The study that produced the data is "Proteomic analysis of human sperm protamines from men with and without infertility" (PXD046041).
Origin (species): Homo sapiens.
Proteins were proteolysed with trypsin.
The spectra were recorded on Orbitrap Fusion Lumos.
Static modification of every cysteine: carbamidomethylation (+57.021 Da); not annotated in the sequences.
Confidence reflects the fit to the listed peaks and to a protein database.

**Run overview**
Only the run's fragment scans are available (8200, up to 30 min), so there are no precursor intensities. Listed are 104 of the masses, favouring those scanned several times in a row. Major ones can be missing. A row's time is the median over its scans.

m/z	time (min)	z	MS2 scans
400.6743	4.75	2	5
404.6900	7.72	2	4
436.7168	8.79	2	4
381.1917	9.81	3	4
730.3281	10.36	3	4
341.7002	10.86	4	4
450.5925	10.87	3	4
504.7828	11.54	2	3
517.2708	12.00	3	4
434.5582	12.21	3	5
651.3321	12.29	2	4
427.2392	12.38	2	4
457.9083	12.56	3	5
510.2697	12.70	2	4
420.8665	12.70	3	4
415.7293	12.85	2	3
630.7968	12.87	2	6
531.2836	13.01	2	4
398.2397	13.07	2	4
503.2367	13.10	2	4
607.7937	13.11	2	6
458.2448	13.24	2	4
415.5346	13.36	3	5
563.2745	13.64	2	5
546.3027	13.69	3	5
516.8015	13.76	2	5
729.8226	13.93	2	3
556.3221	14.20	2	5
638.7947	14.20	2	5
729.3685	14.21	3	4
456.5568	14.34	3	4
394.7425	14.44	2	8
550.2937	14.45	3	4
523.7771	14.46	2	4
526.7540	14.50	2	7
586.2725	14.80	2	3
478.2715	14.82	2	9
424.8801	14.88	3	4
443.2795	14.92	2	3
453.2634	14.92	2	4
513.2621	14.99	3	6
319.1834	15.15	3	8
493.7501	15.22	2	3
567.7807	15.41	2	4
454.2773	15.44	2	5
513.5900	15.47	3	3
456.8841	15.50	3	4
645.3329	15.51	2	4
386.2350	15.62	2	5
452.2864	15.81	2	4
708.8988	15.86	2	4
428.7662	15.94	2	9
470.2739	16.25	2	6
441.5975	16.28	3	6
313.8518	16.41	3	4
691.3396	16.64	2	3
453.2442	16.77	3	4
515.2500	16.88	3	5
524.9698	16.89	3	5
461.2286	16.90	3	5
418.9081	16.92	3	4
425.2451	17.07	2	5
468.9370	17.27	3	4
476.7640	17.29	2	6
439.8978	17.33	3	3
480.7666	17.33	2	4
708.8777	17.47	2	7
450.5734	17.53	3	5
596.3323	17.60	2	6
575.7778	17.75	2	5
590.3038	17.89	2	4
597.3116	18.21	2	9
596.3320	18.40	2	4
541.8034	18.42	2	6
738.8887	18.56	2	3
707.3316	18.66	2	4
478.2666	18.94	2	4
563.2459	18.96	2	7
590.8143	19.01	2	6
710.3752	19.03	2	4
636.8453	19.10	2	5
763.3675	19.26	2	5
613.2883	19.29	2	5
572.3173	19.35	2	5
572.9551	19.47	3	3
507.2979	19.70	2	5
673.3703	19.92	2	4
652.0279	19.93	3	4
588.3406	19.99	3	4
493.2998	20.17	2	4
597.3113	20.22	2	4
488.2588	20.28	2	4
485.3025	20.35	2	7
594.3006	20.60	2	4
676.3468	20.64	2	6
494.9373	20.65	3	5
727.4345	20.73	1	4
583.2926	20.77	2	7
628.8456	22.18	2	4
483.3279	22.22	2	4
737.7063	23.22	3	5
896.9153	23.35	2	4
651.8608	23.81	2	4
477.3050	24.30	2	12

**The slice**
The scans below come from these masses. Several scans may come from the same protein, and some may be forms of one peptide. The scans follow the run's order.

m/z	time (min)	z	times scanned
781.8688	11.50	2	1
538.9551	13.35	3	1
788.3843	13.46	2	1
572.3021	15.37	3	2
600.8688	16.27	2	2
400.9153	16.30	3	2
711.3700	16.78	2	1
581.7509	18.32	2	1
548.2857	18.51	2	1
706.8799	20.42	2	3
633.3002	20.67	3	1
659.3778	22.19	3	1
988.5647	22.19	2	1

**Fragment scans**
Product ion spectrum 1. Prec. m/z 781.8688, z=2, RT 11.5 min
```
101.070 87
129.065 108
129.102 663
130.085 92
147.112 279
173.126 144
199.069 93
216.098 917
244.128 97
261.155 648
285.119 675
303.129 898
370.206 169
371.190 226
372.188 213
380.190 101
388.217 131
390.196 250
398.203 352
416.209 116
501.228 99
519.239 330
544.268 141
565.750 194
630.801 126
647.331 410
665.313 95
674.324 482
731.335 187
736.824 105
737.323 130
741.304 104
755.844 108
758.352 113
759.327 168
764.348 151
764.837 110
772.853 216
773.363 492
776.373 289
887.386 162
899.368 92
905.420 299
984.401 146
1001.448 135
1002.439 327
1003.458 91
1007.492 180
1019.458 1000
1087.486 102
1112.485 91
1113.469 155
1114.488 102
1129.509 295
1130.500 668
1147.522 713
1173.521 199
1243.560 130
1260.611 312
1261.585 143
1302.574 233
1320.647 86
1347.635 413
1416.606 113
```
Peak annotations:
imm(Q) 101.070
y1-H2O+ 129.102
y1-NH3+ 130.085
y1+ 147.112
b2-NH3+ 199.069
b2+ 216.098
y2-NH3+ 244.128
y2+ 261.155
b3-H2O+ 285.119
b3+ 303.129
y3-H2O+ 372.188
a4+ 388.217
y3+ 390.196
b4-H2O+ 398.203
b4+ 416.209
y4-H2O+ 501.228
y4+ 519.239
b5+ 544.268
y9-NH3++ 565.750
y10++ 630.801
y5+ 647.331
y11-H2O++ 665.313
y11++ 674.324
y12++ 731.335
y6-H2O+ 758.352
precursor-H2O++ 772.853
precursor-NH3++ 773.363
y6+ 776.373
b8-NH3+ 899.368
y7+ 905.420
y8-H2O+ 1001.448
y8-NH3+ 1002.439
y8+ 1019.458
y9-H2O+ 1129.509
y9-NH3+ 1130.500
y9+ 1147.522
b10+ 1173.521
y10-NH3+ 1243.560
y10+ 1260.611
b11+ 1302.574
y11+ 1347.635
b12+ 1416.606
Call: TNSLQNEEKEENK, 99%
Protein: Sperm surface protein Sp17 (SPA17, Q15506)

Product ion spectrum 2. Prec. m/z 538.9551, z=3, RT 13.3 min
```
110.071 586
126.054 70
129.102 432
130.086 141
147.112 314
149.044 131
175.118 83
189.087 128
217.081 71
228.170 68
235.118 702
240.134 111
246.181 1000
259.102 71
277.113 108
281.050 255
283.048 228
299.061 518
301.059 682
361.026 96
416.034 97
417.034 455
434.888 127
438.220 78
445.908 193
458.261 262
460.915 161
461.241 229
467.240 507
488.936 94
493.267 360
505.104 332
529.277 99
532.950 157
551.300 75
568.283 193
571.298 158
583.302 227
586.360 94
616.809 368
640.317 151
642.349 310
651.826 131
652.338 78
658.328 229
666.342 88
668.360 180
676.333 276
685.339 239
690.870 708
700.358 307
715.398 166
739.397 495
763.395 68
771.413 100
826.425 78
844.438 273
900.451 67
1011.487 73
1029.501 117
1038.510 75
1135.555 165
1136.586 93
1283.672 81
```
Peak annotations:
imm(H) 110.071
y1-H2O+ 129.102
y1-NH3+ 130.086
y1+ 147.112
y2-H2O+ 228.170
b2+ 235.118
internal-PAA 240.134
y2+ 246.181
y4+ 458.261
y13+++ 460.915
y14+++ 493.267
precursor-H2O+++ 532.950
b6+ 571.298
y5+ 586.360
b7-H2O+ 640.317
y12++ 642.349
b7+ 658.328
b13-H2O++ 676.333
b13++ 685.339
y13++ 690.870
y6+ 715.398
y14++ 739.397
b8+ 771.413
y7-H2O+ 826.425
y7+ 844.438
b9+ 900.451
b10-H2O+ 1011.487
b10+ 1029.501
y12+ 1283.672
Call: HPPPAASLEEKPDVK, 99%
Protein: Spermatogenesis-associated protein 33 (SPATA33, Q96N06)

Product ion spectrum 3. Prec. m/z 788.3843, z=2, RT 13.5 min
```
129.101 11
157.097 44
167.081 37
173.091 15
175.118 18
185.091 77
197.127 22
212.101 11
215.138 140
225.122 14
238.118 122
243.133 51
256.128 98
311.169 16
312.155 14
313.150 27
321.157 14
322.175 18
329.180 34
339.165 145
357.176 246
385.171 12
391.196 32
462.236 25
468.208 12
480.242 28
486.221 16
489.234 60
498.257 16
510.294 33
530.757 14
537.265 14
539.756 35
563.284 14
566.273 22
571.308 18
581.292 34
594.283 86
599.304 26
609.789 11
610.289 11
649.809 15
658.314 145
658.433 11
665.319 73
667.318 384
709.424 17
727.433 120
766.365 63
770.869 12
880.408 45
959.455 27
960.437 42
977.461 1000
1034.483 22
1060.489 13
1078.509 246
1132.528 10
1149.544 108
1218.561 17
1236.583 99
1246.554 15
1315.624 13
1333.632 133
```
Peak annotations:
internal-PS-CO 157.097
internal-PS-H2O 167.081
internal-AT 173.091
y1+ 175.118
internal-PS 185.091
internal-PN 212.101
a2+ 215.138
b2-H2O+ 225.122
internal-PSA-H2O 238.118
b2+ 243.133
internal-PSA 256.128
internal-TPN 313.150
b3-H2O+ 322.175
internal-PSAT 357.176
b5-H2O+ 480.242
y10++ 489.234
b5+ 498.257
y11-H2O++ 530.757
y5+ 537.265
y11++ 539.756
y12-H2O++ 566.273
a6+ 571.308
b6-H2O+ 581.292
y6+ 594.283
b6+ 599.304
y13-H2O++ 609.789
y13-H2O++ isotope 610.289
y14-H2O++ 658.314
y7+ 665.319
y14++ 667.318
y8+ 766.365
y9+ 880.408
y10-H2O+ 959.455
y10-NH3+ 960.437
y10+ 977.461
y11-H2O+ 1060.489
y11+ 1078.509
y12-NH3+ 1132.528
y12+ 1149.544
y13-H2O+ 1218.561
y13+ 1236.583
y14-H2O+ 1315.624
y14+ 1333.632
Call: ELPSATPNTAGSSSTR, 99%
Protein: Protein MENT (MENT, Q9BUN1)

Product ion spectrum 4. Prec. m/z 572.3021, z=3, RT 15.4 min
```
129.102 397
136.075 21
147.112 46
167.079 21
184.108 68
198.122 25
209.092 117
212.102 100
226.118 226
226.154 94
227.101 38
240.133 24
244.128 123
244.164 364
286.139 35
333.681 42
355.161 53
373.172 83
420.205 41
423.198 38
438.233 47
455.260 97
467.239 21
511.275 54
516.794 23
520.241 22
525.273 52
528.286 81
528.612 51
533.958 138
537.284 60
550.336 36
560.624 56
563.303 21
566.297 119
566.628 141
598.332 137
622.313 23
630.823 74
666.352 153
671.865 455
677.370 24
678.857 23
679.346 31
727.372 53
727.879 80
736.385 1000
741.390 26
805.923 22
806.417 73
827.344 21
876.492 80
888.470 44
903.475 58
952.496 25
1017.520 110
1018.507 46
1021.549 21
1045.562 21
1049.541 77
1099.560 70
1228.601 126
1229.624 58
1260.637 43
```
Peak annotations:
y1-H2O+ 129.102
imm(Y) 136.075
y1+ 147.112
internal-PN-CO 184.108
internal-PN 212.102
b2-H2O+ 226.118
y2-H2O+ 226.154
b2-NH3+ 227.101
b2+ 244.128
y2+ 244.164
y6++ 333.681
b3-H2O+ 355.161
b3+ 373.172
b6++ 420.205
internal-PNPN 423.198
y4-NH3+ 438.233
y4+ 455.260
internal-FYR 467.239
y9++ 516.794
b4+ 520.241
b8++ 525.273
y13+++ 533.958
precursor-H2O+++ 566.297
precursor-NH3+++ 566.628
y10++ 598.332
b10-NH3++ 622.313
b10++ 630.823
y6+ 666.352
y11++ 671.865
b11++ 679.346
y12-NH3++ 727.879
y12++ 736.385
y8+ 876.492
a8+ 1021.549
b8+ 1049.541
b10+ 1260.637
Call: DKEFYRPIPNPNPK, 99%
Protein: Protein SPMIP9 (SPMIP9, Q96LM6)

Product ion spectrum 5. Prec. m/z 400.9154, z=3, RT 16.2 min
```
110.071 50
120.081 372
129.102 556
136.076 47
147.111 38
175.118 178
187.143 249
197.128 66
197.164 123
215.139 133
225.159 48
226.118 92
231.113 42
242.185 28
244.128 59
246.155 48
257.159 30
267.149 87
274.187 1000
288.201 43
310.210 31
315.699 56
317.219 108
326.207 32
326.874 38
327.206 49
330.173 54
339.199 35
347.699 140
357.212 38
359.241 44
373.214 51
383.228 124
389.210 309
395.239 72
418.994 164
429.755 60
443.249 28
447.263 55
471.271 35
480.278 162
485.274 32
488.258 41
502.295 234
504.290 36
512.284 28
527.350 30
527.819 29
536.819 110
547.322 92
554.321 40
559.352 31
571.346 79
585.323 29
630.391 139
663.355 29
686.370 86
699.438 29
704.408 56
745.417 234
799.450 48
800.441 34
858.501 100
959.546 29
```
Peak annotations:
y1+ 175.118
internal-LT-CO 187.143
internal-LT-H2O 197.128
internal-LT 215.139
b2-NH3+ 225.159
b2+ 242.185
internal-DK 244.128
y2-NH3+ 257.159
y2+ 274.187
y5++ 315.699
b3-NH3+ 326.207
internal-LDK 357.212
y6++ 373.214
y3+ 389.210
precursor-NH3+++ 395.239
y7++ 429.755
internal-LTLD 443.249
y8-H2O++ 471.271
y8++ 480.278
y4-NH3+ 485.274
y4+ 502.295
y9-H2O++ 527.819
y9++ 536.819
b5-NH3+ 554.321
b5+ 571.346
y5+ 630.391
b6+ 699.438
y6+ 745.417
y7+ 858.501
y8+ 959.546
Call: KLTLDKLDVR, 99%
Protein: Phosphoglycerate kinase 2 (PGK2, P07205)

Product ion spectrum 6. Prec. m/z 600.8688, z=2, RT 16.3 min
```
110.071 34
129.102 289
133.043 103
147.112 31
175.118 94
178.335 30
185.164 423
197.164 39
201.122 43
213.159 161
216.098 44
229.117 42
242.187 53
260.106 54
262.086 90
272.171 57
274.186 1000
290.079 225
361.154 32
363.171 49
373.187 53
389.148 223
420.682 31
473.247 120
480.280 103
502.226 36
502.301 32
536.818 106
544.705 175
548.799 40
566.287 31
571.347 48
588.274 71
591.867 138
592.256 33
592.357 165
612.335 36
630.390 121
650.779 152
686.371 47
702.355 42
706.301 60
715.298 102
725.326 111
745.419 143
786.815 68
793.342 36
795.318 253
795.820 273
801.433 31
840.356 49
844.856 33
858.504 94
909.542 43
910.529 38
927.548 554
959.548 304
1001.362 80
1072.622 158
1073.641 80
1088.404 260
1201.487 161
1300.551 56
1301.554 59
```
Same neutral mass as scan 5, at another charge and at about the same time. The peaks in common include that scan's y2+, y4+, y5+, y6+, y7+, y8+, y8++ and y9++.
Peak annotations:
y1+ 175.118
internal-LD-CO 201.122
internal-LD 229.117
b2+ 242.187
y2+ 274.186
y8++ 480.280
y4+ 502.301
y9++ 536.818
b5+ 571.347
precursor-H2O++ 591.867
precursor-NH3++ 592.357
y5+ 630.390
y6+ 745.419
y7+ 858.504
b8-H2O+ 909.542
b8-NH3+ 910.529
b8+ 927.548
y8+ 959.548
y9+ 1072.622
Call: KLTLDKLDVR, 99%
Protein: Phosphoglycerate kinase 2 (PGK2, P07205)

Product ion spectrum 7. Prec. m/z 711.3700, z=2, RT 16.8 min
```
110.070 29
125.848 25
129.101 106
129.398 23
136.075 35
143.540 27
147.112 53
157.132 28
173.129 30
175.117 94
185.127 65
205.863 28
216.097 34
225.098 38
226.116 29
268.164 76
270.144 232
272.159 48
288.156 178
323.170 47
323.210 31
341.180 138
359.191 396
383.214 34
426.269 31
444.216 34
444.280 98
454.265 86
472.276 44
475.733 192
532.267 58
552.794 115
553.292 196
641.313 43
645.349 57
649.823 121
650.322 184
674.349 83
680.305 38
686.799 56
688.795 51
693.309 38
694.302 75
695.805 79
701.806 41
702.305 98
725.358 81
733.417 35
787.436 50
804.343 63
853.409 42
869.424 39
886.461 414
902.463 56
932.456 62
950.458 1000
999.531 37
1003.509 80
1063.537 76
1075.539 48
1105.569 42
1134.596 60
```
Peak annotations:
y1-H2O+ 129.101
y1+ 147.112
internal-IA-CO 157.132
internal-IA 185.127
internal-PQ 226.116
b3-H2O+ 270.144
internal-SIA 272.159
b3+ 288.156
b4-H2O+ 341.180
b4+ 359.191
a5+ 444.280
b5-H2O+ 454.265
b5+ 472.276
y9++ 475.733
y10++ 532.267
y6-H2O+ 650.322
y7+ 725.358
y8+ 853.409
y9-CH4SO+ 886.461
y9-H2O+ 932.456
y9+ 950.458
y10+ 1063.537
y11+ 1134.596
Call: SSIALPQGSM[Oxidation]SSIK, 90%
Protein: Isoform 3 of Testis-expressed basic protein 1 (TSBP1, Q5SRN2-3) (or a close relative)

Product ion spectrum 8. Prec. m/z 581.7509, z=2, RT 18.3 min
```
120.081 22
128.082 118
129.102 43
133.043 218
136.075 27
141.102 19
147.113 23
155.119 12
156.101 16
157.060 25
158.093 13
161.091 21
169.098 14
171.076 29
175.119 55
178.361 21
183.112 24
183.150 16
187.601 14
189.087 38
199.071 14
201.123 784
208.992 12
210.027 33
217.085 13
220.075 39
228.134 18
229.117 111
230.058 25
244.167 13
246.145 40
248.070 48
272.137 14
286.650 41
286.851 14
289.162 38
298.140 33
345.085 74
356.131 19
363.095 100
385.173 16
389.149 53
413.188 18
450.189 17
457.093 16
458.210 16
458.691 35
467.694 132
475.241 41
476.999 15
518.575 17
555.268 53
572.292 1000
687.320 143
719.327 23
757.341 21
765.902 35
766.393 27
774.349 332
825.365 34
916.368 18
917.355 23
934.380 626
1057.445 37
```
Peak annotations:
imm(C(cam)) 133.043
y1-NH3+ 158.093
y1+ 175.119
a2+ 201.123
internal-CS-CO 220.075
b2+ 229.117
internal-CS-H2O 230.058
internal-CS 248.070
y2-NH3+ 272.137
y4++ 286.650
y2+ 289.162
internal-CSD-H2O 345.085
internal-CSD 363.095
b3+ 389.149
y3-NH3+ 458.210
y7-H2O++ 458.691
y7++ 467.694
y3+ 475.241
y4-NH3+ 555.268
y4+ 572.292
y5+ 687.320
y6+ 774.349
y7-H2O+ 916.368
y7-NH3+ 917.355
y7+ 934.380
Call: DICSDPWNR, 99%
Protein: Isoform EP2D of Sperm-associated antigen 11B (SPAG11B, Q08648-4) (or a close relative)

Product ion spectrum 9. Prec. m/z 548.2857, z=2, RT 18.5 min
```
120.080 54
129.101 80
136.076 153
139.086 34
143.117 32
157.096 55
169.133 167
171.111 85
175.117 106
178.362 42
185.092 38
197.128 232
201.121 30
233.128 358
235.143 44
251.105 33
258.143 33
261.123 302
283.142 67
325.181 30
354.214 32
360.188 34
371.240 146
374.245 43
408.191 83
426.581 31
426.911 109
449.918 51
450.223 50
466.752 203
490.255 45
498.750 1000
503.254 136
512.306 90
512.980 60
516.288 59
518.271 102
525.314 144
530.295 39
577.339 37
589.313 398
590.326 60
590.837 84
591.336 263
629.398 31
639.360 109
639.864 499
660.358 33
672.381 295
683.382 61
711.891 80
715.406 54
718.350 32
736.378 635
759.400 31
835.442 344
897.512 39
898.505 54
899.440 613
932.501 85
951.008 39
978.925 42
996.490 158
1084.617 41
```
Peak annotations:
imm(F) 120.080
imm(Y) 136.076
a2+ 169.133
y1+ 175.117
b2+ 197.128
internal-PY-CO 233.128
internal-PY 261.123
y3-NH3+ 354.214
b3+ 360.188
y3+ 371.240
internal-PYF 408.191
y7++ 450.223
y8-CH4SO++ 466.752
y8++ 498.750
precursor-CH4SO++ 516.288
y4+ 518.271
y5-CH4SO+ 525.314
y5+ 589.313
y6-CH4SO+ 672.381
y6+ 736.378
y7-CH4SO+ 835.442
y7+ 899.440
y8-CH4SO+ 932.501
y8+ 996.490
Call: VPYFAM[Oxidation]PVR, 99%
Protein: Ciliary microtubule inner protein 2C (CIMIP2C, A6NJV1)

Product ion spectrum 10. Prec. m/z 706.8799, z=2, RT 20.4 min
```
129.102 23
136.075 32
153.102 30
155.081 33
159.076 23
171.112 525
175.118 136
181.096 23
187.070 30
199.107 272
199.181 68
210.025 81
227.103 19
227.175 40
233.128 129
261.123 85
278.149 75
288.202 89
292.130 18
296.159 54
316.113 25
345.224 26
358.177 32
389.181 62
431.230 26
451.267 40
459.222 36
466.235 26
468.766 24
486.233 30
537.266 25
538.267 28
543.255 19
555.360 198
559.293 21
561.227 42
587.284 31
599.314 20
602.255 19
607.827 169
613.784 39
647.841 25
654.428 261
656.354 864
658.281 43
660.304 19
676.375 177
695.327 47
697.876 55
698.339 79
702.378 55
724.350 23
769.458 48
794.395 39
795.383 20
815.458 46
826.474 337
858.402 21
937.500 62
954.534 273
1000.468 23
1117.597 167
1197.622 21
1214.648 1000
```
Peak annotations:
imm(Y) 136.075
a2+ 171.112
y1+ 175.118
b2-H2O+ 181.096
b2+ 199.107
internal-PY-CO 233.128
internal-PY 261.123
b3-H2O+ 278.149
y2+ 288.202
internal-YQ 292.130
b3+ 296.159
y3+ 345.224
internal-PPY 358.177
internal-PYQ 389.181
a4+ 431.230
b4+ 459.222
y9-H2O++ 468.766
internal-PPYQ 486.233
internal-PPYQG 543.255
y5+ 555.360
internal-PYQGD 561.227
b5+ 587.284
y11-NH3++ 599.314
y11++ 607.827
y12-NH3++ 647.841
y6+ 654.428
y12++ 656.354
internal-PPYQGD 658.281
precursor-H2O++ 697.876
y7+ 769.458
y8+ 826.474
b8+ 858.402
y9-NH3+ 937.500
y9+ 954.534
y10+ 1117.597
y11-NH3+ 1197.622
y11+ 1214.648
Call: TPPYQGDVPLGIR, 99%
Protein: a variant or close relative of Isoform EP2D of Sperm-associated antigen 11B (SPAG11B, Q08648-4)

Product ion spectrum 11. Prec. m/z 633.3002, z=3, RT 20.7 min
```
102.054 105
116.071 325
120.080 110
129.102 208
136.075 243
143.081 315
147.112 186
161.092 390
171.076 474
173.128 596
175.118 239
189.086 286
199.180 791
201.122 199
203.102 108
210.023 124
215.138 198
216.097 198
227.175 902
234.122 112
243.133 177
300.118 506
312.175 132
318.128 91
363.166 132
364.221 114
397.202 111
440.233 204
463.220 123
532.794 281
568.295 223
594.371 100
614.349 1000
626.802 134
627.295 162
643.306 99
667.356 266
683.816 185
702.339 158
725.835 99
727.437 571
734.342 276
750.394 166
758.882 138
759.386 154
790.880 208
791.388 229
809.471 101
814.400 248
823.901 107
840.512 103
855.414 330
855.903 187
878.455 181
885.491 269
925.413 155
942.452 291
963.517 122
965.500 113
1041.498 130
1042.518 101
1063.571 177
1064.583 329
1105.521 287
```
Peak annotations:
imm(E) 102.054
imm(F) 120.080
imm(Y) 136.075
a2+ 161.092
b2-H2O+ 171.076
y1+ 175.118
b2+ 189.086
b3-H2O+ 300.118
y2+ 312.175
b3+ 318.128
internal-TNF 363.166
y3+ 440.233
y7-NH3++ 463.220
y4+ 568.295
y9++ 626.802
precursor-H2O+++ 627.295
y5+ 667.356
y10++ 683.816
y11-CH4SO++ 702.339
y11-NH3++ 725.835
y11++ 734.342
y6-CH4SO+ 750.394
y12-CH4SO++ 758.882
y12-CH4SO++ isotope 759.386
y12++ 790.880
y12++ isotope 791.388
y6+ 814.400
y13++ 855.414
y7-CH4SO+ 878.455
y7-NH3+ 925.413
y7+ 942.452
y8+ 1105.521
Call: STELTNFYQM[Oxidation]VQQHR, 99%
Protein: Ciliary microtubule inner protein 2C (CIMIP2C, A6NJV1)

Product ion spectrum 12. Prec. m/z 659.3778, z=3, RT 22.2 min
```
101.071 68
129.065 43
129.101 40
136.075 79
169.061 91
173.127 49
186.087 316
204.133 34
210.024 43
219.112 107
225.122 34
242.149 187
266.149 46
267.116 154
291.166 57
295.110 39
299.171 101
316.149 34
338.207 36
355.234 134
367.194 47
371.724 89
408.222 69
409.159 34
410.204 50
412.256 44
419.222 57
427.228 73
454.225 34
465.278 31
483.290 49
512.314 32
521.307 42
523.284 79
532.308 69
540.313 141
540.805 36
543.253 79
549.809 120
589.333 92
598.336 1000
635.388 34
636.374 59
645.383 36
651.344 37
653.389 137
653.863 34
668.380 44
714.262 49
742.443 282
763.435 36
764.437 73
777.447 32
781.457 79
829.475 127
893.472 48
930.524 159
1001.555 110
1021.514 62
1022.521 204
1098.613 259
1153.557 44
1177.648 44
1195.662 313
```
Peak annotations:
imm(Q) 101.071
y1-H2O+ 129.101
b2-NH3+ 169.061
b2+ 186.087
internal-QI 242.149
internal-PPA 266.149
y3+ 291.166
b3+ 299.171
internal-IQL 355.234
internal-PPAT 367.194
y7++ 371.724
b4-NH3+ 410.204
internal-LLQG 412.256
y4+ 419.222
b4+ 427.228
internal-PPATS 454.225
internal-QIQL 483.290
a5+ 512.314
b5-NH3+ 523.284
y5+ 532.308
b5+ 540.313
y11-H2O++ 540.805
y11++ 549.809
y12-H2O++ 589.333
y12++ 598.336
b6-H2O+ 635.388
b6-NH3+ 636.374
y6+ 645.383
b6+ 653.389
y7+ 742.443
b7-H2O+ 763.435
b7-NH3+ 764.437
b7+ 781.457
y8+ 829.475
y9+ 930.524
y10+ 1001.555
y11+ 1098.613
y12-H2O+ 1177.648
y12+ 1195.662
Call: GQIQLLQPPATSPLLQGSK, 99%
Protein: Spermatogenesis-associated protein 32 (SPATA32, Q96LK8)

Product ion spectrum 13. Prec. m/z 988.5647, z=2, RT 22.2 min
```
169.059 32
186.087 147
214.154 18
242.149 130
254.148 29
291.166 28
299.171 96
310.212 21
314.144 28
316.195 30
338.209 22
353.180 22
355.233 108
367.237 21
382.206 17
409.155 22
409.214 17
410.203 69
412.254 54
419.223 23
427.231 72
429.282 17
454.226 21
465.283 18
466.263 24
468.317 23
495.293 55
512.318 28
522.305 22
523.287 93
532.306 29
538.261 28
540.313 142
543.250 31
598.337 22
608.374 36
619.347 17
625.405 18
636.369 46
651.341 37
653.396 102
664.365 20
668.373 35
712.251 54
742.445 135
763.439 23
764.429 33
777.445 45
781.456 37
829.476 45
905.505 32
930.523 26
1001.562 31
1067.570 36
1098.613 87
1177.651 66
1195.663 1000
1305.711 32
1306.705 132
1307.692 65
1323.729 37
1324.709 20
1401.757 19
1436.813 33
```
Same neutral mass as scan 12, at another charge and at about the same time. The peaks in common include scan 12's y5+, y7+, y8+, y9+, y10+, y11+, y12+ and y12++.
Peak annotations:
b2-NH3+ 169.059
b2+ 186.087
internal-QI-CO 214.154
internal-QI 242.149
y3+ 291.166
b3+ 299.171
internal-IQL 355.233
b4-H2O+ 409.214
b4-NH3+ 410.203
internal-LLQG 412.254
y4+ 419.223
b4+ 427.231
internal-PPATS 454.226
internal-IQLL 468.317
a5+ 512.318
b5-H2O+ 522.305
b5-NH3+ 523.287
y5+ 532.306
b5+ 540.313
y12++ 598.337
a6+ 625.405
b6-NH3+ 636.369
b6+ 653.396
y7+ 742.445
b7-H2O+ 763.439
b7-NH3+ 764.429
b7+ 781.456
y8+ 829.476
y9+ 930.523
y10+ 1001.562
y11+ 1098.613
y12-H2O+ 1177.651
y12+ 1195.663
y13-H2O+ 1305.711
y13-NH3+ 1306.705
y13+ 1323.729
y14+ 1436.813
Call: GQIQLLQPPATSPLLQGSK, 99%
Protein: Spermatogenesis-associated protein 32 (SPATA32, Q96LK8)

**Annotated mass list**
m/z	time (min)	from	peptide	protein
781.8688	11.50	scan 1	TNSLQNEEKEENK	SPA17
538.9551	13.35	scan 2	HPPPAASLEEKPDVK	SPATA33
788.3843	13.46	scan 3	ELPSATPNTAGSSSTR	MENT
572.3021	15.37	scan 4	DKEFYRPIPNPNPK	SPMIP9
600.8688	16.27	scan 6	KLTLDKLDVR	PGK2
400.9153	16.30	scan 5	KLTLDKLDVR	PGK2
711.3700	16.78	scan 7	SSIALPQGSM[Oxidation]SSIK	TSBP1 (or a close relative)
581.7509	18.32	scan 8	DICSDPWNR	SPAG11B (or a close relative)
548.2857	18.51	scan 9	VPYFAM[Oxidation]PVR	CIMIP2C
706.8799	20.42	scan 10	TPPYQGDVPLGIR	a variant or close relative of SPAG11B
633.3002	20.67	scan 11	STELTNFYQM[Oxidation]VQQHR	CIMIP2C
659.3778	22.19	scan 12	GQIQLLQPPATSPLLQGSK	SPATA32
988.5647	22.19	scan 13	GQIQLLQPPATSPLLQGSK	SPATA32

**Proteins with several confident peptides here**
- Scans 8 and 10: 2 peptides of Isoform EP2D of Sperm-associated antigen 11B (SPAG11B, Q08648-4) or of its close relatives.
- Scans 9 and 11: 2 peptides of Ciliary microtubule inner protein 2C (CIMIP2C, A6NJV1). These scans cover residues 108-122 and 135-143 of its 201 residues.